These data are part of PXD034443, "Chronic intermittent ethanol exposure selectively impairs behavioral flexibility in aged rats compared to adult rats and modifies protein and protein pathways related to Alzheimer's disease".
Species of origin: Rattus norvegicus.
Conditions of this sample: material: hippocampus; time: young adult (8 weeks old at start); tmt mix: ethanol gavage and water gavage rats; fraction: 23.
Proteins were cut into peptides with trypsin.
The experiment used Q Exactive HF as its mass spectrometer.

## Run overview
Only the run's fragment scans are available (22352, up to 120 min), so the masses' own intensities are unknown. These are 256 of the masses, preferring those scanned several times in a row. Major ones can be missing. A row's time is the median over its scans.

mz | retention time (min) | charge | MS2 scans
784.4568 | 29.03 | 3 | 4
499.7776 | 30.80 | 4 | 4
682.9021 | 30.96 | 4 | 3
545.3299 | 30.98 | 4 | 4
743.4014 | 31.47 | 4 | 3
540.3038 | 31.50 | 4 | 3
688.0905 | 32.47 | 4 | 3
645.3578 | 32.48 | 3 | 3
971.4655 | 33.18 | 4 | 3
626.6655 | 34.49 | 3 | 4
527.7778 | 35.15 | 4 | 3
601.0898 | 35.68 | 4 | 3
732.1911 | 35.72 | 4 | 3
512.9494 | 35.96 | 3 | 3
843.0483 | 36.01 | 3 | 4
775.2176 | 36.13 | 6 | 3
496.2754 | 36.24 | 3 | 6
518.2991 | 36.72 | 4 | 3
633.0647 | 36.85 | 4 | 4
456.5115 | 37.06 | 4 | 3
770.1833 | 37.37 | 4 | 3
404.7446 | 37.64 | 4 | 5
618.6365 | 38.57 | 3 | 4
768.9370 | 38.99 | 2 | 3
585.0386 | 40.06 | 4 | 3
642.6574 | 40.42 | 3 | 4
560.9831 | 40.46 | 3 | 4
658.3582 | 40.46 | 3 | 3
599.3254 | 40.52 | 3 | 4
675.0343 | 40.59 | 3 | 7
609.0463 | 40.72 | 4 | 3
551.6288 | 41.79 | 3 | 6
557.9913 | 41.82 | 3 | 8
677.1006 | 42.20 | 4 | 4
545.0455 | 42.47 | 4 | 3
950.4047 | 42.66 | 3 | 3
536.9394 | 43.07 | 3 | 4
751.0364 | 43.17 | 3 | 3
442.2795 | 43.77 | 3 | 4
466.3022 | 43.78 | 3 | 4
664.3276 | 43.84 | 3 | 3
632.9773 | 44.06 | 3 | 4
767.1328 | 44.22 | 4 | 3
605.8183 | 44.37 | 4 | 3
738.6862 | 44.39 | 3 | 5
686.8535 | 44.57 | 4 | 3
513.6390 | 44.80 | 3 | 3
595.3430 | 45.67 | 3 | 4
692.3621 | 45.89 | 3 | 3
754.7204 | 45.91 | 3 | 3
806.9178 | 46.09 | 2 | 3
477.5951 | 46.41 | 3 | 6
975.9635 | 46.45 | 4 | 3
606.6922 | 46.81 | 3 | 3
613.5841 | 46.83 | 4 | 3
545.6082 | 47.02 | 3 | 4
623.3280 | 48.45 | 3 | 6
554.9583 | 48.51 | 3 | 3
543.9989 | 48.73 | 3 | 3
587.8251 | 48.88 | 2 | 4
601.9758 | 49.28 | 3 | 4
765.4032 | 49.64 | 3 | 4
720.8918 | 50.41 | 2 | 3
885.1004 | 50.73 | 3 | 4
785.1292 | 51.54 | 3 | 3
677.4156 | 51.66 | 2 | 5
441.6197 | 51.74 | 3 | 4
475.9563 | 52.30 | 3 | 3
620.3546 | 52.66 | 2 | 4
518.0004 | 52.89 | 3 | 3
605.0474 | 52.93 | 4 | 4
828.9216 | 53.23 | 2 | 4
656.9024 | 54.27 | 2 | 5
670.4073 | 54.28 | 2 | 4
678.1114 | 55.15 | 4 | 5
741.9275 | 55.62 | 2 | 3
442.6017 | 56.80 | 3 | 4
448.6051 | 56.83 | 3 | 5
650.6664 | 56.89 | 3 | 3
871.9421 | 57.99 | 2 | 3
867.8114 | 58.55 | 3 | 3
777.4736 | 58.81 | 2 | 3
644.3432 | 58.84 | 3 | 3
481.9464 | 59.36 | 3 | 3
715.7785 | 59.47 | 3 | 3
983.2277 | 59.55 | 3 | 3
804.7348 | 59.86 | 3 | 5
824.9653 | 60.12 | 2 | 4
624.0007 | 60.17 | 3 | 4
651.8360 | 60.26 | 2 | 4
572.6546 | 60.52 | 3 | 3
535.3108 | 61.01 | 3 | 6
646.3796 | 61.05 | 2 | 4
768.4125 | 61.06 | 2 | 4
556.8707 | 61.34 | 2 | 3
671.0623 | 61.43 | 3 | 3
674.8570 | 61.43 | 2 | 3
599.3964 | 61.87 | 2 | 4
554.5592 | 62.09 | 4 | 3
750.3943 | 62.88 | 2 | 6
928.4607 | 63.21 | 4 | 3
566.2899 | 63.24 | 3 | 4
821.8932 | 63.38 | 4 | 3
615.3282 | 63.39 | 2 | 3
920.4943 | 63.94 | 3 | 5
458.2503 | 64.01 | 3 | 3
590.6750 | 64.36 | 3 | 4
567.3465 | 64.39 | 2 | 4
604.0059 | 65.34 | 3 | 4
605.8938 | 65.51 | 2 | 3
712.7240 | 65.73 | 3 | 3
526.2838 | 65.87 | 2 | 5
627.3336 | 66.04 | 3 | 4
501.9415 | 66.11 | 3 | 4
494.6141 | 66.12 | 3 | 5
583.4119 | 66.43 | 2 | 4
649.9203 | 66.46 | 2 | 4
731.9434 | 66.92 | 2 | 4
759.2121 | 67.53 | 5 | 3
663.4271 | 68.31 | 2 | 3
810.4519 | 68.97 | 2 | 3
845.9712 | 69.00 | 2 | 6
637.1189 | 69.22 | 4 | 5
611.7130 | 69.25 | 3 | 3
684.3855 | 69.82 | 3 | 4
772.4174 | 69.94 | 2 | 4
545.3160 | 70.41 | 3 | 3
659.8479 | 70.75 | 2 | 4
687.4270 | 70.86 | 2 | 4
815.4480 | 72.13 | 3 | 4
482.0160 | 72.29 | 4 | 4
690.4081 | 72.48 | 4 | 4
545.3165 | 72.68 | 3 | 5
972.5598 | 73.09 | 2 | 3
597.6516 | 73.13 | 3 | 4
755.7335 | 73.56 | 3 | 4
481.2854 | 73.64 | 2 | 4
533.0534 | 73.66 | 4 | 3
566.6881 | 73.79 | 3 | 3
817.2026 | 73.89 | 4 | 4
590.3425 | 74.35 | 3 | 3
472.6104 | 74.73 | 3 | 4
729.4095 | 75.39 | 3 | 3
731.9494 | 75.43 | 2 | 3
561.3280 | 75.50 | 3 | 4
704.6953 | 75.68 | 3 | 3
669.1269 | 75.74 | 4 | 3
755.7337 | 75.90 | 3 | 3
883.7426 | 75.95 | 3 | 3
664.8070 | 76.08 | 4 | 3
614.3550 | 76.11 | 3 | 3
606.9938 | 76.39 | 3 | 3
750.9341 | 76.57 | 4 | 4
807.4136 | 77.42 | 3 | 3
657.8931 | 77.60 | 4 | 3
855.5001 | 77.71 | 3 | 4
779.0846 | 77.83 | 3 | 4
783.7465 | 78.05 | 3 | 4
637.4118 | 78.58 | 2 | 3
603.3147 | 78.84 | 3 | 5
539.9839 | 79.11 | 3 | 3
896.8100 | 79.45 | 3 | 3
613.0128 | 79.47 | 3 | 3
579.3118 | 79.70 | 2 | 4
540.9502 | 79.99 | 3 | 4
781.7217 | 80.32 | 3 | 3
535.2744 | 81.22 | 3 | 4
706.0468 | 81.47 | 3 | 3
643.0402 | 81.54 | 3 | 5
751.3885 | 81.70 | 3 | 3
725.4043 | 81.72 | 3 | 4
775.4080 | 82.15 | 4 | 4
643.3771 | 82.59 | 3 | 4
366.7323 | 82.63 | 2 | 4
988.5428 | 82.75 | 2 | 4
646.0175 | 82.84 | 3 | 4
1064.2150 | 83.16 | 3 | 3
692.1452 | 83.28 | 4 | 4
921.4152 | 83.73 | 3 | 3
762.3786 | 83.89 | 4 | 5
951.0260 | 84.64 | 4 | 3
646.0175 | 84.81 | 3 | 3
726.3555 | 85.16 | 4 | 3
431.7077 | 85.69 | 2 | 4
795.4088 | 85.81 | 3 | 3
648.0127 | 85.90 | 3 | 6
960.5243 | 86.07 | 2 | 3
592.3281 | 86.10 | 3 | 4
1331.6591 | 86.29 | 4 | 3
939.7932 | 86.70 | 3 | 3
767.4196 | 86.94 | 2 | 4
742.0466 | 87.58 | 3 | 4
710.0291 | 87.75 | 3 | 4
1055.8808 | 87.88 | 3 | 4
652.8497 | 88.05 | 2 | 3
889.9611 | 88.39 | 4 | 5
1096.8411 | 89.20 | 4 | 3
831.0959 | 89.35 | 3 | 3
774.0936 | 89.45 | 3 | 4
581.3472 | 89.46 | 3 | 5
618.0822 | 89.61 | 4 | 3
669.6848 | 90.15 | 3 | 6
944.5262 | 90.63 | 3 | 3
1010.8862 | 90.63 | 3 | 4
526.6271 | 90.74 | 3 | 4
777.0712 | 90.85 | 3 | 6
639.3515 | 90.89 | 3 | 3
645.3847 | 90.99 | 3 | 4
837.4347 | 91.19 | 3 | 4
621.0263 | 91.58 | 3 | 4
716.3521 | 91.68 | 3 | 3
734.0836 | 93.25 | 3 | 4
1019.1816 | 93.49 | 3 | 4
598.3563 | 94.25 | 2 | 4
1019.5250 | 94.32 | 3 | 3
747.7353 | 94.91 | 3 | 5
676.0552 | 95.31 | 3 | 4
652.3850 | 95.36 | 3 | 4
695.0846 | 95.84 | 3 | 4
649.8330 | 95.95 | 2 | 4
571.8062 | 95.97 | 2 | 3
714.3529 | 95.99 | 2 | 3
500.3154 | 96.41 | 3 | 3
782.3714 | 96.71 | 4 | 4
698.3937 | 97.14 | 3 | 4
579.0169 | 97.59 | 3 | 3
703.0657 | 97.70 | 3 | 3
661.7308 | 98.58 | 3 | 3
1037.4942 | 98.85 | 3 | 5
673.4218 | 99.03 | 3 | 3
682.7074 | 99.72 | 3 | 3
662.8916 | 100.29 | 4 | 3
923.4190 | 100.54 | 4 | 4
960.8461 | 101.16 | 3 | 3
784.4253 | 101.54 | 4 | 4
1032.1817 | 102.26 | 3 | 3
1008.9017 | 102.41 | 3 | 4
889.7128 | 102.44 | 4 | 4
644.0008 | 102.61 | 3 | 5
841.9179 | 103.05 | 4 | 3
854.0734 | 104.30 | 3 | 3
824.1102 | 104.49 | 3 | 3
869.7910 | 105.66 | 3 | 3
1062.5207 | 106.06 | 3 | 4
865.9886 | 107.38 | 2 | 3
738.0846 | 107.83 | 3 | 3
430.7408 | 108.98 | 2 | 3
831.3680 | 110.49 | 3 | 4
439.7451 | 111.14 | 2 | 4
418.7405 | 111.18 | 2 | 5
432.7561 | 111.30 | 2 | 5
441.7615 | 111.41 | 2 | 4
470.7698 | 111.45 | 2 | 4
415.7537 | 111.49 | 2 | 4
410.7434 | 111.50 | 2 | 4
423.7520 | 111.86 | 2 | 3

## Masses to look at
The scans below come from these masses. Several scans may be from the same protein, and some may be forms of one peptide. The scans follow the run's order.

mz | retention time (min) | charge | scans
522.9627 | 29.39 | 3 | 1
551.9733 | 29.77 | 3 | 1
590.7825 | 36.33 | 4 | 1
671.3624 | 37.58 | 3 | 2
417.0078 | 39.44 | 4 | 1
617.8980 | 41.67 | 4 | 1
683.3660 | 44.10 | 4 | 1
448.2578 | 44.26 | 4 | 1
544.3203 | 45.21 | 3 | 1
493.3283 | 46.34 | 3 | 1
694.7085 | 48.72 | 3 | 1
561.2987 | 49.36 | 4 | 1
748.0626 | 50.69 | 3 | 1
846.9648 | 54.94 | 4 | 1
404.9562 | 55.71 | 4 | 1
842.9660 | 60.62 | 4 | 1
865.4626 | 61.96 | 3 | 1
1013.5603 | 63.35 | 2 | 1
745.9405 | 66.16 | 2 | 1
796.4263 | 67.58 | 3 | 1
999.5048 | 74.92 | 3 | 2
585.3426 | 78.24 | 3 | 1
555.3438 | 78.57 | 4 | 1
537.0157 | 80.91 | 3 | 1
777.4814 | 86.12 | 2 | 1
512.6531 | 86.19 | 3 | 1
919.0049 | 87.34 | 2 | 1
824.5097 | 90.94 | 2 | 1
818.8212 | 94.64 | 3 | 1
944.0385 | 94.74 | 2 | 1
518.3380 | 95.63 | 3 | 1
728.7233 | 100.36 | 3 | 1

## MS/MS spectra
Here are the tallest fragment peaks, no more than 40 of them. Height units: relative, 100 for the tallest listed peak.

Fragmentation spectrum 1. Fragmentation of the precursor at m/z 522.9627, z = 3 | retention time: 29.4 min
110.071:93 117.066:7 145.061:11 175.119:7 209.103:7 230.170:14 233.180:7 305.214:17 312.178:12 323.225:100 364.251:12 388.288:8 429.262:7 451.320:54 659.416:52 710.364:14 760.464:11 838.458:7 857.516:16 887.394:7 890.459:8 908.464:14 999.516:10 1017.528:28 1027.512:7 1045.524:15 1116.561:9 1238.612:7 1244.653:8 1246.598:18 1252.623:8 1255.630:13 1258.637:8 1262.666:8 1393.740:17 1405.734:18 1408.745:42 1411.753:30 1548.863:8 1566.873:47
Peaks accounted for:
- 451.320: y1
- 659.416: y3
- 760.464: y4
- 857.516: y5
- 429.262: y5++
- 710.364: b5
- 908.464: b7
- 1045.524: b8
- 1116.561: b9
- 890.459: b7-H2O
- 1027.512: b8-H2O
- 364.251: a1
- 1017.528: a8
- 1566.873: p
- 110.071: immonium H
- 305.214: tag ion
Matches:
  [TMTpro]-SGSSSPTHAK[TMTpro] [0.99]
From: Claudin-11 (Cldn11, Q99P82)

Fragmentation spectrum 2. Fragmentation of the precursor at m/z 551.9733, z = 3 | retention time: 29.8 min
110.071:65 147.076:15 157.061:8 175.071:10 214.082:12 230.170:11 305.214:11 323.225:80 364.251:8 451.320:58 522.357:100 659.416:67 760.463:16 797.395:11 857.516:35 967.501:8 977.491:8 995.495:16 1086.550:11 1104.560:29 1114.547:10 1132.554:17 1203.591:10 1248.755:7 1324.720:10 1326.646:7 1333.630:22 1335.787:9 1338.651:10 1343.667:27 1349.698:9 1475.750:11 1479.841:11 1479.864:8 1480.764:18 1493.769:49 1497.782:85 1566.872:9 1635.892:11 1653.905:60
Relative to scan 1, the neutral mass is about 87.03 Da heavier. Shared peaks include scan 1's y1, y3, y4 and y5. Moved by the same mass: scan 1's b5 to 797.395 (b6 here), b7 to 995.495 (b8 here), b8 to 1132.554 (b9 here), b9 to 1203.591 (b10 here).
Peaks accounted for:
- 451.320: y1
- 522.357: y2
- 659.416: y3
- 760.463: y4
- 857.516: y5
- 797.395: b6
- 995.495: b8
- 1132.554: b9
- 1203.591: b10
- 977.491: b8-H2O
- 1114.547: b9-H2O
- 364.251: a1
- 967.501: a8
- 1104.560: a9
- 1653.905: p
- 147.076: int(SS-CO)
- 157.061: int(SS-H2O)
- 175.071: int(SS)
- 110.071: immonium H
- 305.214: tag ion
Matches:
  [TMTpro]-SSGSSSPTHAK[TMTpro] [0.99]
From: Claudin-11 (Cldn11, Q99P82)

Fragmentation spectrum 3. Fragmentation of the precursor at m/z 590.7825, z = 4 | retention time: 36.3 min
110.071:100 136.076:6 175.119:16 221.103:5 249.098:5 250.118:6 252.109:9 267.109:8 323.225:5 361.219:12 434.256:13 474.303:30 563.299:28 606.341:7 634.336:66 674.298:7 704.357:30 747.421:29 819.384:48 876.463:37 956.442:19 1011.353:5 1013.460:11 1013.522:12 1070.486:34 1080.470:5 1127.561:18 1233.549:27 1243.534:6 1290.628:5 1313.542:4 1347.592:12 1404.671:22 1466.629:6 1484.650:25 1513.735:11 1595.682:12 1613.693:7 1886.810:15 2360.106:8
Peaks accounted for:
- 175.119: y1
- 361.219: y3
- 474.303: y4
- 704.357: y6
- 819.384: y7
- 956.442: y8
- 1013.460: y9
- 1070.486: y10
- 1233.549: y11
- 1347.592: y12
- 674.298: y12++
- 1484.650: y13
- 1613.693: y14
- 434.256: b1
- 563.299: b2
- 634.336: b3
- 747.421: b4
- 876.463: b5
- 1013.522: b6
- 1127.561: b7
- 1290.628: b8
- 1404.671: b10
- 1886.810: b14
- 1466.629: y13-H2O
- 1595.682: y14-H2O
- 606.341: a3
- 2360.106: p
- 249.098: int(EH-H2O)
- 252.109: int(HN)
- 267.109: int(EH)
- 110.071: immonium H
- 136.076: immonium Y
Matches:
  [TMTpro]-EEAIEHNYGGHDDDLSVR [0.99]
From: Ubiquitin carboxyl-terminal hydrolase 7 (Usp7, Q4VSI4)

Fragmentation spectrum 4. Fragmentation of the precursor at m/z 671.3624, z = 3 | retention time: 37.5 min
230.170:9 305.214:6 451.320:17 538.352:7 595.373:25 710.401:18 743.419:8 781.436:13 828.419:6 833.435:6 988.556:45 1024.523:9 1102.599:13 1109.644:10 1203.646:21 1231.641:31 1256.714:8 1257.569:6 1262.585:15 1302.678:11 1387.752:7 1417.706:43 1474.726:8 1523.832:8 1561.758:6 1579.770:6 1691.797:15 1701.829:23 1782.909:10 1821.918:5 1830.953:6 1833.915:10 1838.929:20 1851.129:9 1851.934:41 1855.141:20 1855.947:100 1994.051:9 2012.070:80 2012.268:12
Peaks accounted for:
- 451.320: y1
- 538.352: y2
- 595.373: y3
- 710.401: y4
- 781.436: y5
- 1024.523: y7
- 988.556: b6
- 1102.599: b7
- 1231.641: b8
- 1302.678: b9
- 1417.706: b10
- 1474.726: b11
- 1561.758: b12
- 743.419: b4-NH3
- 1203.646: a8
- 2012.070: p
- 305.214: tag ion
Matches:
  [TMTpro]-RPAMLDNEADGSK[TMTpro] [0.99]
From: Ubiquitin carboxyl-terminal hydrolase 7 (Usp7, Q4VSI4)

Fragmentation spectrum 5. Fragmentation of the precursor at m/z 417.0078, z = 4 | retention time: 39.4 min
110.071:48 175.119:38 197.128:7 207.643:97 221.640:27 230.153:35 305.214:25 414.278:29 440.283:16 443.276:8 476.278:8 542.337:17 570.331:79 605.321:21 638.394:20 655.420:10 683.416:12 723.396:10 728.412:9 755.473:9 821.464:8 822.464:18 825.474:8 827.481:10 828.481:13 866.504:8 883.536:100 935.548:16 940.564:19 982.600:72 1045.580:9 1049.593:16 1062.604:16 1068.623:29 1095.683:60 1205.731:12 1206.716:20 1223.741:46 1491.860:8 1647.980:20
Peaks accounted for:
- 175.119: y1
- 221.640: b1++
- 883.536: b6
- 1223.741: b9
- 866.504: y8-NH3
- 1205.731: b9-H2O
- 1206.716: b9-NH3
- 414.278: a1
- 110.071: immonium H
- 305.214: tag ion
Matches:
  [TMTpro]-HVGALTQLVGPLR [0.90]
From: Coiled-coil domain containing 157 (Ccdc157, A0ABK0LQI7)

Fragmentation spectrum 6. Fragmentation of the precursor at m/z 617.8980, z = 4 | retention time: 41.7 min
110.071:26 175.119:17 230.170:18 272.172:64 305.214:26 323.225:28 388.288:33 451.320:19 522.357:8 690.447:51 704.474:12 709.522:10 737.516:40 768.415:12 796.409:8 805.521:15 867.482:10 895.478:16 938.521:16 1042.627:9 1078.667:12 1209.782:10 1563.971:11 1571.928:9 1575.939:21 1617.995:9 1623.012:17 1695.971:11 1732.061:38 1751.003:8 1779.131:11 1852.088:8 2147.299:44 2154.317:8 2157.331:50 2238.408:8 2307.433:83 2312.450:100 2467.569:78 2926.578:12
Peaks accounted for:
- 451.320: y1
- 522.357: y2
- 690.447: y4
- 1209.782: y6
- 1563.971: y10
- 1732.061: y12
- 737.516: b1
- 1779.131: b9
- 1617.995: y11-NH3
- 709.522: a1
- 305.214: tag ion
Matches:
  [TMTpro]-K[TMTpro]PAGPSISK[TMTpro]PAAK[TMTpro] [0.99]
From: Myosin light chain 6B like 1 (Myl6bl1, D3ZHA7)

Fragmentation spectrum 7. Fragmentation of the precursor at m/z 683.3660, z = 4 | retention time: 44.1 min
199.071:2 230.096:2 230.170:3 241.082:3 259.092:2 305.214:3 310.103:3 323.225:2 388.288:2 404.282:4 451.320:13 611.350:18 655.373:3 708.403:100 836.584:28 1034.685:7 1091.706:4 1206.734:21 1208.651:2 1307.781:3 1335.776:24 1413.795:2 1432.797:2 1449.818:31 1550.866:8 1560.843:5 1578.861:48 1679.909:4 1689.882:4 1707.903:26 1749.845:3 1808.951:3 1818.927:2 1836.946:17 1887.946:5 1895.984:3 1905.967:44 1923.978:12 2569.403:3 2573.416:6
Peaks accounted for:
- 451.320: y1
- 611.350: y2
- 708.403: y3
- 404.282: b1
- 836.584: b2
- 1034.685: b4
- 1091.706: b5
- 1206.734: b6
- 1335.776: b7
- 1449.818: b8
- 1578.861: b9
- 1707.903: b10
- 1836.946: b11
- 1923.978: b12
- 1432.797: b8-NH3
- 1560.843: b9-H2O
- 1689.882: b10-H2O
- 1818.927: b11-H2O
- 1905.967: b12-H2O
- 1307.781: a7
- 1550.866: a9
- 1679.909: a10
- 1808.951: a11
- 1895.984: a12
- 241.082: int(EE-H2O)
- 259.092: int(EE)
- 305.214: tag ion
Matches:
  [TMTpro]-VK[TMTpro]PTGDENEEESVPC[Carbamidomethyl]K[TMTpro] [0.99]
From: Ribosomal oxygenase 2 (Riox2, Q8CFC1)

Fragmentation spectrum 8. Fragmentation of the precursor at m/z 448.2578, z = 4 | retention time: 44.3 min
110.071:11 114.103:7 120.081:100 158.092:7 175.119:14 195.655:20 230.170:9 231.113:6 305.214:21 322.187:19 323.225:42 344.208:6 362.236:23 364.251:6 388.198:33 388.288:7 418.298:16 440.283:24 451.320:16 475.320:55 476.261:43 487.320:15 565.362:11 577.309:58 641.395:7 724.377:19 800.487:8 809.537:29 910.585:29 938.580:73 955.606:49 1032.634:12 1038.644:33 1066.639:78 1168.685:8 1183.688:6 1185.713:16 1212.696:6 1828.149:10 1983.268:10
Peaks accounted for: -
Matches: no peptide assigned

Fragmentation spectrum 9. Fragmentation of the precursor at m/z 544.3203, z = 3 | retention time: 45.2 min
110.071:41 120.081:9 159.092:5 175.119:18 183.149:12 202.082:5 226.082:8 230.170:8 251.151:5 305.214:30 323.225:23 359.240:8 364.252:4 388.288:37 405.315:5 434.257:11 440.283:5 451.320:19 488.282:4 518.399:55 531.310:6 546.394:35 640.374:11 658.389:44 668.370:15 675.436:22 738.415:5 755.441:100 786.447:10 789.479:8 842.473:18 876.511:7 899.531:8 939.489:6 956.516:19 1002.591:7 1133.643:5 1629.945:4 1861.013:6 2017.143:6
Peaks accounted for:
- 175.119: y1
- 359.240: y3
- 488.282: y4
- 658.389: y6
- 755.441: y7
- 842.473: y8
- 956.516: y9
- 546.394: b2
- 675.436: b3
- 789.479: b4
- 876.511: b5
- 640.374: y6-H2O
- 738.415: y7-NH3
- 939.489: y9-NH3
- 405.315: a1
- 518.399: a2
- 202.082: int(NS)
- 305.214: tag ion
Matches:
  K[TMTpro]LENSPLGEALR [0.80]
  [TMTpro]-KLENSPLGEALR [0.15]
From: OCIA domain-containing protein 1 (Ociad1, Q5XIG4)

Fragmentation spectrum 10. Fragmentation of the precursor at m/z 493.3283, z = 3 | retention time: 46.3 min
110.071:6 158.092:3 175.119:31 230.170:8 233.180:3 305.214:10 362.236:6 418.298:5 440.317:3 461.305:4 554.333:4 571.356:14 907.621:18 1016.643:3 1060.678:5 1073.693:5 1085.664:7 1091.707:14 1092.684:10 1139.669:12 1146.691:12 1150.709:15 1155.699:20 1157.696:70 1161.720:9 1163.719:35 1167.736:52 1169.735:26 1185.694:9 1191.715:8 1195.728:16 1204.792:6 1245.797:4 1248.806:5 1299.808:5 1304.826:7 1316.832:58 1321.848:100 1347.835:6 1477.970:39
Peaks accounted for:
- 175.119: y1
- 571.356: y5
- 1060.678: y7
- 418.298: b1
- 907.621: b3
- 1091.707: b5
- 1204.792: b6
- 158.092: y1-NH3
- 554.333: y5-NH3
- 1073.693: b5-H2O
- 1477.970: p
- 305.214: tag ion
Matches:
  [TMTpro]-LGK[TMTpro]PSLVR [0.99]
From: ATPase family AAA domain-containing protein 3A (Atad3a, Q3KRE0)

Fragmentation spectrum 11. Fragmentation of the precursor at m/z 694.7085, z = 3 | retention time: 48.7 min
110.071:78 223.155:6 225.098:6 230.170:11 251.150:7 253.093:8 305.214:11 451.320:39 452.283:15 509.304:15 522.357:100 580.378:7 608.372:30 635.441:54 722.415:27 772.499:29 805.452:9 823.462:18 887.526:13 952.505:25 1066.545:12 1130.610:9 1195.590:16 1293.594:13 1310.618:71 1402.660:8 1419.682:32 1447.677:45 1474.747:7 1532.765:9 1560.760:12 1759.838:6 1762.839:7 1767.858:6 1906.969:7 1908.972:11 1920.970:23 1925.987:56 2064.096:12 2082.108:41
Peaks accounted for:
- 451.320: y1
- 522.357: y2
- 635.441: y3
- 772.499: y4
- 887.526: y5
- 1130.610: y7
- 1474.747: y10
- 452.283: b1
- 509.304: b2
- 608.372: b3
- 722.415: b4
- 823.462: b5
- 952.505: b6
- 1066.545: b7
- 1195.590: b8
- 1310.618: b9
- 1447.677: b10
- 1560.760: b11
- 805.452: b5-H2O
- 1293.594: b9-NH3
- 580.378: a3
- 1419.682: a10
- 1532.765: a11
- 2082.108: p
- 223.155: int(HL-CO)
- 225.098: int(DH-CO)
- 251.150: int(HL)
- 253.093: int(DH)
- 110.071: immonium H
- 305.214: tag ion
Matches:
  [TMTpro]-FGVNTENEDHLAK[TMTpro] [0.99]
From: 3',5'-cyclic-AMP phosphodiesterase 4B (Pde4b, P14646)

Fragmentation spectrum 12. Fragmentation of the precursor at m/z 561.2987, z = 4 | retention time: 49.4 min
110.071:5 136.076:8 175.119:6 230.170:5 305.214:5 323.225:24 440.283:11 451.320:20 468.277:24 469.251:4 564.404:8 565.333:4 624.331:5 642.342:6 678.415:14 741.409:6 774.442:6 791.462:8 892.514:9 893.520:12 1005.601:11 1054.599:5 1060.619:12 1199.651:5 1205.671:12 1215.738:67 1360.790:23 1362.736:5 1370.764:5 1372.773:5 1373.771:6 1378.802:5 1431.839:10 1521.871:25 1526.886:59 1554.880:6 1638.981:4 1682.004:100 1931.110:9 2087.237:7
Peaks accounted for:
- 451.320: y1
- 564.404: y2
- 468.277: b1
- 642.342: b3
- 741.409: b4
- 624.331: b3-H2O
- 440.283: a1
- 136.076: immonium Y
- 305.214: tag ion
Matches:
  [TMTpro]-YSSVYGASVSDEELK[TMTpro] [0.90]
From: Coiled-coil-helix-coiled-coil-helix domain containing 3 (Chchd3, A0A8I6AD55)

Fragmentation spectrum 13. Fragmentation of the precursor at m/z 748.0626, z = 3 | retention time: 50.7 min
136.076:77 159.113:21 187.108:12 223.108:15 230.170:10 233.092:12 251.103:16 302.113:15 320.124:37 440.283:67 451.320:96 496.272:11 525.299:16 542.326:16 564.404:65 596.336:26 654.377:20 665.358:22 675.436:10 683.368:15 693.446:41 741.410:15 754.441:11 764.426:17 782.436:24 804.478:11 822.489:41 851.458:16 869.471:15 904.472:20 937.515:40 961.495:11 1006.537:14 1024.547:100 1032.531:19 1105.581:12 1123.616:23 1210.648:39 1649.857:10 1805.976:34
The same neutral mass as scan 12, at another charge. Recurring here: scan 12's b4, y1 and y2.
Peaks accounted for:
- 451.320: y1
- 564.404: y2
- 693.446: y3
- 822.489: y4
- 937.515: y5
- 1024.547: y6
- 1123.616: y7
- 1210.648: y8
- 741.410: b4
- 904.472: b5
- 961.495: b6
- 1032.531: b7
- 675.436: y3-H2O
- 804.478: y4-H2O
- 1006.537: y6-H2O
- 440.283: a1
- 159.113: int(SV-CO)
- 187.108: int(SV)
- 136.076: immonium Y
Matches:
  [TMTpro]-YSSVYGASVSDEELK[TMTpro] [0.98]
From: Coiled-coil-helix-coiled-coil-helix domain containing 3 (Chchd3, A0A8I6AD55)

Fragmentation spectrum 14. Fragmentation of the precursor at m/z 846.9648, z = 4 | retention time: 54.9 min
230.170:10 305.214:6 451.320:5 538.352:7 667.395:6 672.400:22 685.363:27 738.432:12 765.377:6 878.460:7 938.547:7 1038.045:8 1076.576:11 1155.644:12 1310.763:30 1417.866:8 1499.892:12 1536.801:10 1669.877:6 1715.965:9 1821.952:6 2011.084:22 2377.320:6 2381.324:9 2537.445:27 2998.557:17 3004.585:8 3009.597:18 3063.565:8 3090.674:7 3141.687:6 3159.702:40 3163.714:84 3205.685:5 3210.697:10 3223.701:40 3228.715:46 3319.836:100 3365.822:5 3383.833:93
Peaks accounted for:
- 451.320: y1
- 538.352: y2
- 667.395: y3
- 738.432: y4
- 938.547: y6
- 1499.892: y8
- 1715.965: y10
- 1038.045: y13++
- 765.377: b4
- 878.460: b5
- 1310.763: b6
- 1669.877: b9
- 2011.084: y13-CH4SO
- 1821.952: b11-CH4SO
- 305.214: tag ion
Matches:
  [TMTpro]-MAEELK[TMTpro]PM[Oxidation]DTDK[TMTpro]ESIAESK[TMTpro] [0.90]
From: Protein O-GlcNAcase (Oga, Q8VIJ5)

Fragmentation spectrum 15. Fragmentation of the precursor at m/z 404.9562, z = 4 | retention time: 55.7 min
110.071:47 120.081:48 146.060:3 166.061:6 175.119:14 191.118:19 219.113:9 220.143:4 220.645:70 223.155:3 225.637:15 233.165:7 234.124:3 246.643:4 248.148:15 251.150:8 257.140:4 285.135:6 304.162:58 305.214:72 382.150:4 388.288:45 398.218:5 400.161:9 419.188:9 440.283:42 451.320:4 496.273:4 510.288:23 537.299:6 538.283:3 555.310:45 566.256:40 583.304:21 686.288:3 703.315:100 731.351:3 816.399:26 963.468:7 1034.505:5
Peaks accounted for:
- 175.119: y1
- 304.162: y2
- 419.188: y3
- 566.256: y4
- 703.315: y5
- 816.399: y6
- 963.468: y7
- 1034.505: y8
- 583.304: b2
- 686.288: y5-NH3
- 555.310: a2
- 191.118: int(AF-CO)
- 219.113: int(AF)
- 223.155: int(IH-CO)
- 251.150: int(IH)
- 257.140: int(HF-CO)
- 285.135: int(HF)
- 398.218: int(FIH)
- 400.161: int(HFD)
- 110.071: immonium H
- 120.081: immonium F
- 305.214: tag ion
Matches:
  [TMTpro]-DYAFIHFDER [0.99]
From: Heterogeneous nuclear ribonucleoprotein Q (Syncrip, Q7TP47)

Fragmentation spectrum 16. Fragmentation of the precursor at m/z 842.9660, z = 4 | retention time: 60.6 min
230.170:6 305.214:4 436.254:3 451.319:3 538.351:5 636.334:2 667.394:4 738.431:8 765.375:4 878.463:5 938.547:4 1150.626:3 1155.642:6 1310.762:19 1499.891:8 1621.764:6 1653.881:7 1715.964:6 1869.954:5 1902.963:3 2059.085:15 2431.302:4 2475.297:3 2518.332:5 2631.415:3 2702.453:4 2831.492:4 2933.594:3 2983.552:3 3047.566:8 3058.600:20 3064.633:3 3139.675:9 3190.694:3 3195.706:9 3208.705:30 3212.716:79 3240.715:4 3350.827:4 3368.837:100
Relative to scan 14, this peptide measures about 16.00 Da lighter. Shared peaks include scan 14's b6, y1, y2, y3, y4, y6, y8 and y10. Shifted by that mass: scan 14's b9 to 1653.881.
Peaks accounted for:
- 451.319: y1
- 538.351: y2
- 667.394: y3
- 738.431: y4
- 938.547: y6
- 1499.891: y8
- 1715.964: y10
- 2059.085: y13
- 2933.594: y18
- 436.254: b1
- 636.334: b3
- 765.375: b4
- 878.463: b5
- 1310.762: b6
- 1653.881: b9
- 1869.954: b11
- 2431.302: b13
- 2518.332: b14
- 2631.415: b15
- 2702.453: b16
- 2831.492: b17
- 3368.837: p
- 305.214: tag ion
Matches:
  [TMTpro]-MAEELK[TMTpro]PMDTDK[TMTpro]ESIAESK[TMTpro] [0.99]
From: Protein O-GlcNAcase (Oga, Q8VIJ5)

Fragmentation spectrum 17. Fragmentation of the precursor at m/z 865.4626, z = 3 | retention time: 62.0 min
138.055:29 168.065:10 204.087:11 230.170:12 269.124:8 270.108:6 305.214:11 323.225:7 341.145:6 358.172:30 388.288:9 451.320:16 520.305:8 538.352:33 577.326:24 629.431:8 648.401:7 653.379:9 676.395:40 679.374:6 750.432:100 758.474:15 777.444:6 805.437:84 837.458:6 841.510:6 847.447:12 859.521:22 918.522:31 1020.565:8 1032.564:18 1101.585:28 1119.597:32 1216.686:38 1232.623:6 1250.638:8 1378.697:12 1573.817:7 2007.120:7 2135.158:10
Peaks accounted for:
- 358.172: y4
- 1020.565: y7
- 1216.686: y9
- 520.305: b3
- 577.326: b4
- 676.395: b5
- 805.437: b6
- 918.522: b7
- 1032.564: b8
- 1119.597: b9
- 1250.638: b10
- 1378.697: b11
- 2007.120: b14
- 341.145: y4-NH3
- 1101.585: b9-H2O
- 1232.623: b10-H2O
- 648.401: a5
- 777.444: a6
- 269.124: int(PGN)
- 629.431: int(PVK[TMTpro])
- 758.474: int(PVK[TMTpro]E)
- 859.521: int(PVK[TMTpro]ET)
- 305.214: tag ion
Matches:
  [TMTpro]-GSAGVELNSMQPVK[TMTpro]ETPGNA [0.99]
From: Solute carrier family 2, facilitated glucose transporter member 3 (Slc2a3, Q07647)

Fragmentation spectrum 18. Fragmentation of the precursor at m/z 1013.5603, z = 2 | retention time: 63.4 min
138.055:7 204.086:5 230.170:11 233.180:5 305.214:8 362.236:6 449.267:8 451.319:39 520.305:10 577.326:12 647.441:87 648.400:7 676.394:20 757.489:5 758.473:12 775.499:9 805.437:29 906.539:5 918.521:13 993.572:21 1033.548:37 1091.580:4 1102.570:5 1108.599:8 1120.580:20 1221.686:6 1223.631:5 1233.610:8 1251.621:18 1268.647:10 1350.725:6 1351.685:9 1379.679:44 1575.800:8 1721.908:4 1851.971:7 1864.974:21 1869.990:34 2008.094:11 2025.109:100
Relative to scan 17, the neutral mass is about 568.26 Da lighter. The peaks in common include that scan's b3, b4, b5, b6 and b7.
Peaks accounted for:
- 451.319: y1
- 647.441: y3
- 775.499: y4
- 906.539: y5
- 993.572: y6
- 1108.599: y7
- 1221.686: y8
- 1350.725: y9
- 362.236: b1
- 449.267: b2
- 520.305: b3
- 577.326: b4
- 676.394: b5
- 805.437: b6
- 918.521: b7
- 1033.548: b8
- 1120.580: b9
- 1251.621: b10
- 1379.679: b11
- 1575.800: b13
- 757.489: y4-H2O
- 758.473: y4-NH3
- 1091.580: y7-NH3
- 1102.570: b9-H2O
- 1233.610: b10-H2O
- 648.400: a5
- 1223.631: a10
- 1351.685: a11
- 305.214: tag ion
Matches:
  [TMTpro]-GSAGVELN[Deamidated]SMQPVK[TMTpro] [0.99]
From: Solute carrier family 2, facilitated glucose transporter member 3 (Slc2a3, Q07647)

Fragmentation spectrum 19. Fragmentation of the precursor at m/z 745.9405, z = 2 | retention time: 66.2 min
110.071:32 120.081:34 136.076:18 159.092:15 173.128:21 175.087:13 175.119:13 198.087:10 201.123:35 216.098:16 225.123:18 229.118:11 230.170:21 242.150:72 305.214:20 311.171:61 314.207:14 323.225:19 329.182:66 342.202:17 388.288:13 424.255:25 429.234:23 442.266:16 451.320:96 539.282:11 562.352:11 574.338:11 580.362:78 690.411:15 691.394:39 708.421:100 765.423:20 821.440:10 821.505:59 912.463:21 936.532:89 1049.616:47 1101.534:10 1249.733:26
Peaks accounted for:
- 451.320: y1
- 580.362: y2
- 708.421: y3
- 821.505: y4
- 936.532: y5
- 1049.616: y6
- 1249.733: y8
- 242.150: b2
- 329.182: b3
- 442.266: b4
- 562.352: y2-H2O
- 690.411: y3-H2O
- 691.394: y3-NH3
- 225.123: b2-NH3
- 311.171: b3-H2O
- 424.255: b4-H2O
- 173.128: int(SL-CO)
- 198.087: int(QS-H2O)
- 201.123: int(SL)
- 216.098: int(QS)
- 229.118: int(LD)
- 314.207: int(SLL)
- 342.202: int(LLD)
- 429.234: int(SLLD)
- 305.214: tag ion
Matches:
  IQSLLDIQEK[TMTpro] [0.99]
From: Ubiquitin carboxyl-terminal hydrolase 7 (Usp7, Q4VSI4)

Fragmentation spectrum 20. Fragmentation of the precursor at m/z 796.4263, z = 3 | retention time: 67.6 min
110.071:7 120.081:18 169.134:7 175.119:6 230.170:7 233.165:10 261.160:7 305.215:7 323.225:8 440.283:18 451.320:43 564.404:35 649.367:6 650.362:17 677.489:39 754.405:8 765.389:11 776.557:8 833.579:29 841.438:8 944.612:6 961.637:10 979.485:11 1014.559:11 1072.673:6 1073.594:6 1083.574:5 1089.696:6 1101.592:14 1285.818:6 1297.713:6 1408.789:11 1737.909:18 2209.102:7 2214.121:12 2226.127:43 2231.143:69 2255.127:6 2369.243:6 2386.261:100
Peaks accounted for:
- 175.119: y1
- 650.362: y5
- 765.389: y6
- 979.485: y8
- 1408.789: b11
- 1737.909: b14
- 120.081: immonium F
- 305.215: tag ion
Matches:
  [TMTpro]-PGLRPAPNSVDVDDFINTR [0.60]
From: Cadherin 11 (Cdh11, F1MAH6), if the peptide is right

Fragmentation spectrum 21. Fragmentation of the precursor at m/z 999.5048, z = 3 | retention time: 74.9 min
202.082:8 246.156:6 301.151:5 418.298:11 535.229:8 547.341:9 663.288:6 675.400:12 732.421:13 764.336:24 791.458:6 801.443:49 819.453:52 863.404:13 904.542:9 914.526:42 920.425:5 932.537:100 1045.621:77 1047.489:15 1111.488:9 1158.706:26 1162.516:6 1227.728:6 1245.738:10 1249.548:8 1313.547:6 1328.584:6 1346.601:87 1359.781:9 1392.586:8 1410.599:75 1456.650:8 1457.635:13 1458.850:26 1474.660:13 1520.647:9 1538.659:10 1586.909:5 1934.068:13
Peaks accounted for:
- 246.156: y2
- 535.229: y4
- 663.288: y5
- 764.336: y6
- 863.404: y7
- 1111.488: y9
- 1313.547: y11
- 1410.599: y12
- 1538.659: y13
- 418.298: b1
- 547.341: b2
- 675.400: b3
- 732.421: b4
- 819.453: b5
- 932.537: b6
- 1045.621: b7
- 1158.706: b8
- 1245.738: b9
- 1359.781: b10
- 1458.850: b11
- 1586.909: b12
- 1047.489: y9-CH4SO
- 1162.516: y10-CH4SO
- 1249.548: y11-CH4SO
- 1346.601: y12-CH4SO
- 1392.586: y12-H2O
- 1474.660: y13-CH4SO
- 1520.647: y13-H2O
- 801.443: b5-H2O
- 914.526: b6-H2O
- 1227.728: b9-H2O
- 791.458: a5
- 904.542: a6
- 202.082: int(SN)
- 301.151: int(SNV)
Matches:
  [TMTpro]-IEQGSLILSNVQPSDTM[Oxidation]VTQC[Carbamidomethyl]EAR [0.99]
From: Neural cell adhesion molecule L1 (L1cam, Q05695)

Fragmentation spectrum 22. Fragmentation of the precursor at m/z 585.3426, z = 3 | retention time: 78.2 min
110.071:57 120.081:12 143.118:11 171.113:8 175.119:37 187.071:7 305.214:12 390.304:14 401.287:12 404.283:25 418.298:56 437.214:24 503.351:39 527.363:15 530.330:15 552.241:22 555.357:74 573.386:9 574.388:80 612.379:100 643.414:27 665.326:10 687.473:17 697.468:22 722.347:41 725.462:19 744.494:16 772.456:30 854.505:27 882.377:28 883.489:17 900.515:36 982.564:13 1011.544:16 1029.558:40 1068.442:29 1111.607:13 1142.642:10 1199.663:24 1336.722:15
Peaks accounted for:
- 175.119: y1
- 401.287: y3
- 530.330: y4
- 643.414: y5
- 772.456: y6
- 900.515: y7
- 1029.558: y8
- 1142.642: y9
- 1199.663: y10
- 1336.722: y11
- 418.298: b1
- 555.357: b2
- 612.379: b3
- 725.462: b4
- 854.505: b5
- 982.564: b6
- 1111.607: b7
- 883.489: y7-NH3
- 1011.544: y8-H2O
- 390.304: a1
- 527.363: a2
- 697.468: a4
- 143.118: int(GL-CO)
- 171.113: int(GL)
- 110.071: immonium H
- 305.214: tag ion
Matches:
  [TMTpro]-IHGLEQELELLR [0.99]
From: 5-azacytidine-induced protein 2 (Azi2, Q4KMA0)
Probably mixed in: [TMTpro]-VVAIGEC[Carbamidomethyl]GLDFDR, charge 3, m/z 585.64; its peaks: y3 437.214, b2 503.351, y4 552.241, b3 574.388, y5 665.326, b4 687.473, y6 722.347, b5 744.494, y7 882.377, y9 1068.442

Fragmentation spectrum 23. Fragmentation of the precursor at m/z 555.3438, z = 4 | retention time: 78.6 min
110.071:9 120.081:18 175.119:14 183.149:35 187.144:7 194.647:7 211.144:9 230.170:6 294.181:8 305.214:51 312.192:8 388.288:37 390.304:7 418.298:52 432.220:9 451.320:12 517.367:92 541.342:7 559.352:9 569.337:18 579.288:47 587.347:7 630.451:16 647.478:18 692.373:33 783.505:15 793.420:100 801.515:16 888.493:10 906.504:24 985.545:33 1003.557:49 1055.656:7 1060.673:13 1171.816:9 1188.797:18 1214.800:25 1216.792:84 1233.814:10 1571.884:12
Peaks accounted for: -
Matches: unknown

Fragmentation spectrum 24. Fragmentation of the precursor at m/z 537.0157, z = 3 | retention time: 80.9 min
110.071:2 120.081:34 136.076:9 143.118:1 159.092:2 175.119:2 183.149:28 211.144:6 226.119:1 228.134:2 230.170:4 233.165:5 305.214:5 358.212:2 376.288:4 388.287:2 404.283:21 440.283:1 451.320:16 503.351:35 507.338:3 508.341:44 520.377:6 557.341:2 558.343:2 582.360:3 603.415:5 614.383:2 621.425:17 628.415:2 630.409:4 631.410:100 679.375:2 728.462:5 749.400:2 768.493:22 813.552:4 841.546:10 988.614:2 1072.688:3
Peaks accounted for:
- 451.320: y1
- 508.341: y2
- 621.425: y3
- 768.493: y4
- 404.283: b1
- 503.351: b2
- 631.410: b3
- 728.462: b4
- 841.546: b5
- 988.614: b6
- 614.383: b3-NH3
- 376.288: a1
- 603.415: a3
- 813.552: a5
- 183.149: int(PI-CO)
- 211.144: int(PI)
- 226.119: int(QP)
- 228.134: int(VQ)
- 358.212: int(PIF)
- 120.081: immonium F
- 305.214: tag ion
Matches:
  [TMTpro]-VVQPIFLGK[TMTpro] [0.99]
From: ATP-binding cassette subfamily C member 4 (Abcc4, F1M3J4)

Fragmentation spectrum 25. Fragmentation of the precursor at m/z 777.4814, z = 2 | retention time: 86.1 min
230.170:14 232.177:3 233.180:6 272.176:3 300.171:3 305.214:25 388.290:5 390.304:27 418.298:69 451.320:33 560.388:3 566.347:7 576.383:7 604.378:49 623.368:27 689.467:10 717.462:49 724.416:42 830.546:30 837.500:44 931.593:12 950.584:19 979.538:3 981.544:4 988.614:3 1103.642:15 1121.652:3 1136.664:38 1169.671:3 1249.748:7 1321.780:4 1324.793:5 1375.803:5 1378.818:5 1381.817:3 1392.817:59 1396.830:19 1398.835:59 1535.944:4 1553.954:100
Peaks accounted for:
- 451.320: y1
- 566.347: y2
- 623.368: y3
- 724.416: y4
- 837.500: y5
- 950.584: y6
- 1136.664: y7
- 418.298: b1
- 604.378: b2
- 717.462: b3
- 830.546: b4
- 931.593: b5
- 988.614: b6
- 1103.642: b7
- 390.304: a1
- 576.383: a2
- 689.467: a3
- 1553.954: p
- 272.176: int(WI-CO)
- 300.171: int(WI)
- 305.214: tag ion
Matches:
  [TMTpro]-IWILTGDK[TMTpro] [0.99]
From: Phospholipid-transporting ATPase (Atp8a1, A6JDA0)

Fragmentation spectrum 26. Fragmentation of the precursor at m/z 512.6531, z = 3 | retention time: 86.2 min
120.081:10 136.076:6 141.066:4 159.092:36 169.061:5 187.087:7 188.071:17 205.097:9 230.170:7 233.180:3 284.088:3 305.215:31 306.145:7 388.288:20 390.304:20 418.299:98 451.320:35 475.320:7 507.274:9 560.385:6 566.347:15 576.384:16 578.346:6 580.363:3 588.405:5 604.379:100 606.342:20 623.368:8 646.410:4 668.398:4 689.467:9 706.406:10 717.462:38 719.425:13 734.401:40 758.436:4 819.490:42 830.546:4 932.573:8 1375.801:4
Against scan 25, this peptide measures about 18.01 Da lighter. The peaks in common include scan 25's b1, b2, b3, b4, y1, y2 and y3. Moved by the same mass: that scan's y4 to 706.406, y5 to 819.490, y6 to 932.573.
Peaks accounted for:
- 451.320: y1
- 566.347: y2
- 623.368: y3
- 706.406: y4
- 819.490: y5
- 932.573: y6
- 418.299: b1
- 604.379: b2
- 717.462: b3
- 830.546: b4
- 606.342: y3-NH3
- 390.304: a1
- 576.384: a2
- 689.467: a3
- 141.066: int(T[Dehydrated]G)
- 159.092: immonium W
- 305.215: tag ion
Matches:
  [TMTpro]-IWILT[Dehydrated]GDK[TMTpro] [0.90]
From: Phospholipid-transporting ATPase (Atp8a1, A6JDA0)

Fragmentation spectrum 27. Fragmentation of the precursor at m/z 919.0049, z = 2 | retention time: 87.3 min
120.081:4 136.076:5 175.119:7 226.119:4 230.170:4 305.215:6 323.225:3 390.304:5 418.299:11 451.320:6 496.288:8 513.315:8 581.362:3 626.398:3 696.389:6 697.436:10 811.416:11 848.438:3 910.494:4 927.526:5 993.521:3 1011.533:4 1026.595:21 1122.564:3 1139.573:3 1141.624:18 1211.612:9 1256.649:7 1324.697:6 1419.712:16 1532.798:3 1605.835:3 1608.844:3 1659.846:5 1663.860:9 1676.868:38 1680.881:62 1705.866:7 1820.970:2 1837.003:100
Peaks accounted for:
- 175.119: y1
- 513.315: y4
- 626.398: y5
- 697.436: y6
- 927.526: y8
- 1026.595: y9
- 1141.624: y10
- 1256.649: y11
- 1419.712: y12
- 418.299: b1
- 581.362: b2
- 696.389: b3
- 811.416: b4
- 1011.533: b6
- 1211.612: b8
- 1324.697: b9
- 496.288: y4-NH3
- 993.521: b6-H2O
- 1122.564: b7-H2O
- 390.304: a1
- 1837.003: p
- 136.076: immonium Y
- 305.215: tag ion
Matches:
  [TMTpro]-LYDDVTEALPQLR [0.99]
From: Probable proline--tRNA ligase, mitochondrial (Pars2, Q5M7W7)

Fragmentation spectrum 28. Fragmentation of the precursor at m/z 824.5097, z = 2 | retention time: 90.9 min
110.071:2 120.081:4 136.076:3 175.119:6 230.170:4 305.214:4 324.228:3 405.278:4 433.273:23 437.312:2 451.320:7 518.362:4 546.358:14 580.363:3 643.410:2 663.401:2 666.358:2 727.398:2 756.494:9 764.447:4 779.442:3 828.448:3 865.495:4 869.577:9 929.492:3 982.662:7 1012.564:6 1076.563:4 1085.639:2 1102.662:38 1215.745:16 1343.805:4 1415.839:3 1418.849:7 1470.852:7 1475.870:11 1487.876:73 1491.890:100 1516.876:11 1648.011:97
Peaks accounted for:
- 175.119: y1
- 666.358: y5
- 779.442: y6
- 1102.662: y9
- 1215.745: y10
- 433.273: b1
- 546.358: b2
- 643.410: b3
- 756.494: b4
- 869.577: b5
- 982.662: b6
- 1085.639: y9-NH3
- 405.278: a1
- 518.362: a2
- 1648.011: p
- 324.228: int(LPL)
- 437.312: int(LPLL)
- 136.076: immonium Y
- 305.214: tag ion
Matches:
  [TMTpro]-QLPLLLYQVTR [0.99]
From: Probable proline--tRNA ligase, mitochondrial (Pars2, Q5M7W7)

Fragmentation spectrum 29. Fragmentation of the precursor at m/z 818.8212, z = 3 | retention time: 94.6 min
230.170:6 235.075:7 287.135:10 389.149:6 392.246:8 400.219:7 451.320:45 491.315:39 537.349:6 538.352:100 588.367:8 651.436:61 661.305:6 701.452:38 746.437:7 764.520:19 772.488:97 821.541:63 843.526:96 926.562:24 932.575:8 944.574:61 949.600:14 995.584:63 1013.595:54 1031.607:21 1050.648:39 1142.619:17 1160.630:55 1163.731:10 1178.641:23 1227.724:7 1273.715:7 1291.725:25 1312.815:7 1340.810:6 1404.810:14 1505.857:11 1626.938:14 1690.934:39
Peaks accounted for:
- 451.320: y1
- 538.352: y2
- 651.436: y3
- 764.520: y4
- 821.541: y5
- 949.600: y6
- 1050.648: y7
- 1163.731: y8
- 392.246: b1
- 491.315: b2
- 588.367: b3
- 701.452: b4
- 772.488: b5
- 843.526: b6
- 944.574: b7
- 1031.607: b8
- 1178.641: b9
- 1291.725: b10
- 1404.810: b11
- 1505.857: b12
- 1690.934: b14
- 932.575: y6-NH3
- 926.562: b7-H2O
- 1013.595: b8-H2O
- 1160.630: b9-H2O
- 1273.715: b10-H2O
- 1340.810: b11-CH4SO
- 1626.938: b14-CH4SO
- 1227.724: p++
- 235.075: int(SM[Oxidation])
- 287.135: int(TQG)
- 400.219: int(ITQG)
Matches:
  [TMTpro]-SVPLAATSM[Oxidation]LITQGLISK[TMTpro] [0.99]
From: OCIA domain-containing protein 1 (Ociad1, Q5XIG4)

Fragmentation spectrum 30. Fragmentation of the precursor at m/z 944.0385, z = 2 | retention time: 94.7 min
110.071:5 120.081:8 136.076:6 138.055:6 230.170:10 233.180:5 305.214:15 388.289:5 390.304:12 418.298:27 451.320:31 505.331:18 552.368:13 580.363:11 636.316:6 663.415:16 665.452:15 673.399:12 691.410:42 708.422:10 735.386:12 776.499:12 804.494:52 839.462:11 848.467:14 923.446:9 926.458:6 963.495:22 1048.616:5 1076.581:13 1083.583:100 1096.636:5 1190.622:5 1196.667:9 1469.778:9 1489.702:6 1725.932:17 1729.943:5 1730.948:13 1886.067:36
Peaks accounted for:
- 451.320: y1
- 580.363: y2
- 708.422: y3
- 839.462: y4
- 1083.583: y6
- 1196.667: y7
- 1469.778: y9
- 735.386: y9++
- 418.298: b1
- 505.331: b2
- 691.410: b3
- 804.494: b4
- 1048.616: b6
- 673.399: b3-H2O
- 390.304: a1
- 663.415: a3
- 776.499: a4
- 120.081: immonium F
- 305.214: tag ion
Matches:
  [TMTpro]-ISWIPFMQEK[TMTpro] [0.99]
From: Protein O-GlcNAcase (Oga, Q8VIJ5)
Probably mixed in: [TMTpro]-TDDVLDLNNSDLIAC[Carbamidomethyl]TVITK[TMTpro], charge 3, m/z 943.51; its peaks: y2 552.368, b3 636.316, y3 665.452, b5 848.467, b6 963.495, b7 1076.581, y7 1096.636, b8 1190.622

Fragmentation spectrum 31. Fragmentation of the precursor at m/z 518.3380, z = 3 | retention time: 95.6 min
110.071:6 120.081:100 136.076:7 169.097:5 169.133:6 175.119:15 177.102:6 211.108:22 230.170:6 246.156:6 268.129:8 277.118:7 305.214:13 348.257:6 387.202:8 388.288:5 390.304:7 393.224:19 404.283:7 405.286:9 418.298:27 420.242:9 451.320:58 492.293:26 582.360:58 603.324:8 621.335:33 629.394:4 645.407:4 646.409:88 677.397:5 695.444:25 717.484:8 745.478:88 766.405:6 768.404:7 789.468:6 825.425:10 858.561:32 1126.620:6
Peaks accounted for:
- 451.320: y1
- 582.360: y2
- 695.444: y3
- 418.298: b1
- 646.409: b3
- 745.478: b4
- 858.561: b5
- 390.304: a1
- 717.484: a4
- 305.214: tag ion
Matches:
  [TMTpro]-IVEVLLMK[TMTpro] [0.99]
From: RNA-binding motif protein, X chromosome (Rbmx, Q4V898)

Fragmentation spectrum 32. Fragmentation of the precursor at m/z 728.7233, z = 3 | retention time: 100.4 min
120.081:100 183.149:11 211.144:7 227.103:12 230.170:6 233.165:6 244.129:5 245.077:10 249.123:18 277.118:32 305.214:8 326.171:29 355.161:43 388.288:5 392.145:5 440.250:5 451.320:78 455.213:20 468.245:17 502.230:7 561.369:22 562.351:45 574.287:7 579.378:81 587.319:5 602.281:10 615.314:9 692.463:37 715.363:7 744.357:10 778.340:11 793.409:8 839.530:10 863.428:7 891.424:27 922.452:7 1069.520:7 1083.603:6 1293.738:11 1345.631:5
Peaks accounted for:
- 451.320: y1
- 579.378: y2
- 692.463: y3
- 839.530: y4
- 1083.603: y6
- 1293.738: y8
- 277.118: b2
- 778.340: b6
- 891.424: b7
- 1345.631: b11
- 561.369: y2-H2O
- 562.351: y2-NH3
- 249.123: a2
- 863.428: a7
- 183.149: int(LP-CO)
- 211.144: int(LP)
- 227.103: int(PE)
- 245.077: int(DE)
- 326.171: int(PLD)
- 355.161: int(PEQ)
- 392.145: int(DEF)
- 455.213: int(PLDE)
- 468.245: int(PEQL)
- 502.230: int(FPEQ)
- 602.281: int(PLDEF)
- 715.363: int(PLDEFL)
- 120.081: immonium F
- 305.214: tag ion
Matches:
  FEFPEQLPLDEFLQK[TMTpro] [0.99]
From: Ubiquitin carboxyl-terminal hydrolase 7 (Usp7, Q4VSI4)

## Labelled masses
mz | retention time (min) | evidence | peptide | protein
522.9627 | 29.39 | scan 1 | [TMTpro]-SGSSSPTHAK[TMTpro] | Cldn11
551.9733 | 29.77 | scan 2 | [TMTpro]-SSGSSSPTHAK[TMTpro] | Cldn11
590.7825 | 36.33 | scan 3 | [TMTpro]-EEAIEHNYGGHDDDLSVR | Usp7
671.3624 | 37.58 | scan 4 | [TMTpro]-RPAMLDNEADGSK[TMTpro] | Usp7
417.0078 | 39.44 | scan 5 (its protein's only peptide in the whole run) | [TMTpro]-HVGALTQLVGPLR | Ccdc157 (rests on one peptide)
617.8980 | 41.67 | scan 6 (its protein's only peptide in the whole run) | [TMTpro]-K[TMTpro]PAGPSISK[TMTpro]PAAK[TMTpro] | Myl6bl1 (rests on one peptide)
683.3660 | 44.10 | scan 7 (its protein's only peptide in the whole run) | [TMTpro]-VK[TMTpro]PTGDENEEESVPC[Carbamidomethyl]K[TMTpro] | Riox2 (rests on one peptide)
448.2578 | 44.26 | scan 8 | unassigned | -
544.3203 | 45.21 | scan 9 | K[TMTpro]LENSPLGEALR (site uncertain) | Ociad1
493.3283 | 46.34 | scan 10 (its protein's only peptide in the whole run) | [TMTpro]-LGK[TMTpro]PSLVR | Atad3a (rests on one peptide)
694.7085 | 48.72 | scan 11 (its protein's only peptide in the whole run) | [TMTpro]-FGVNTENEDHLAK[TMTpro] | Pde4b (rests on one peptide)
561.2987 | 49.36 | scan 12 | [TMTpro]-YSSVYGASVSDEELK[TMTpro] | Chchd3
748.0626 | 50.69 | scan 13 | [TMTpro]-YSSVYGASVSDEELK[TMTpro] | Chchd3
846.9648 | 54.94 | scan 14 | [TMTpro]-MAEELK[TMTpro]PM[Oxidation]DTDK[TMTpro]ESIAESK[TMTpro] | Oga
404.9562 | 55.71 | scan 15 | [TMTpro]-DYAFIHFDER | Syncrip
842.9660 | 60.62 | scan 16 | [TMTpro]-MAEELK[TMTpro]PMDTDK[TMTpro]ESIAESK[TMTpro] | Oga
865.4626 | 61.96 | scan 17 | [TMTpro]-GSAGVELNSMQPVK[TMTpro]ETPGNA | Slc2a3
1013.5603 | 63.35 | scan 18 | [TMTpro]-GSAGVELN[Deamidated]SMQPVK[TMTpro] | Slc2a3
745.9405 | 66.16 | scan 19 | IQSLLDIQEK[TMTpro] | Usp7
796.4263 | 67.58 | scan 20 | [TMTpro]-PGLRPAPNSVDVDDFINTR (uncertain) | Cdh11, if the peptide is right
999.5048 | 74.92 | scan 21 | [TMTpro]-IEQGSLILSNVQPSDTM[Oxidation]VTQC[Carbamidomethyl]EAR | L1cam
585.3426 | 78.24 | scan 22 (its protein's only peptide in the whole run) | [TMTpro]-IHGLEQELELLR | Azi2 (rests on one peptide)
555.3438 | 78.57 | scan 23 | unassigned | -
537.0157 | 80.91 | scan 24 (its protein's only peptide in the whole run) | [TMTpro]-VVQPIFLGK[TMTpro] | Abcc4 (rests on one peptide)
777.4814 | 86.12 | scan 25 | [TMTpro]-IWILTGDK[TMTpro] | Atp8a1
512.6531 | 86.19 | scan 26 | [TMTpro]-IWILT[Dehydrated]GDK[TMTpro] | Atp8a1
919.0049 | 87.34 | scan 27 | [TMTpro]-LYDDVTEALPQLR | Pars2
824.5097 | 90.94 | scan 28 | [TMTpro]-QLPLLLYQVTR | Pars2
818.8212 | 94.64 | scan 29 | [TMTpro]-SVPLAATSM[Oxidation]LITQGLISK[TMTpro] | Ociad1
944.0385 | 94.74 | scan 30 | [TMTpro]-ISWIPFMQEK[TMTpro] | Oga
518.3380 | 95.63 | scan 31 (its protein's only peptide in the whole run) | [TMTpro]-IVEVLLMK[TMTpro] | Rbmx (rests on one peptide)
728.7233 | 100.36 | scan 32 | FEFPEQLPLDEFLQK[TMTpro] | Usp7

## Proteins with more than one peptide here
- Scans 1 and 2: 2 peptides of Claudin-11 (Cldn11, Q99P82). These scans cover residues 193-203 of its 207 residues.
- Scans 3, 4, 19 and 32: 4 peptides of Ubiquitin carboxyl-terminal hydrolase 7 (Usp7, Q4VSI4). These scans cover residues 426-440, 492-509, 635-647 and 1025-1034 of its 1103 residues.
- Scans 9 and 29: 2 peptides of OCIA domain-containing protein 1 (Ociad1, Q5XIG4). These scans cover residues 47-64 and 104-115 of its 247 residues.
- Scans 14, 16 and 30: 2 peptides of Protein O-GlcNAcase (Oga, Q8VIJ5). These scans cover residues 492-510 and 795-804 of its 916 residues.
- Scans 17 and 18: 2 peptides of Solute carrier family 2, facilitated glucose transporter member 3 (Slc2a3, Q07647). These scans cover residues 474-493 of its 493 residues.
- Scans 27 and 28: 2 peptides of Probable proline--tRNA ligase, mitochondrial (Pars2, Q5M7W7). These scans cover residues 176-186 and 393-405 of its 475 residues.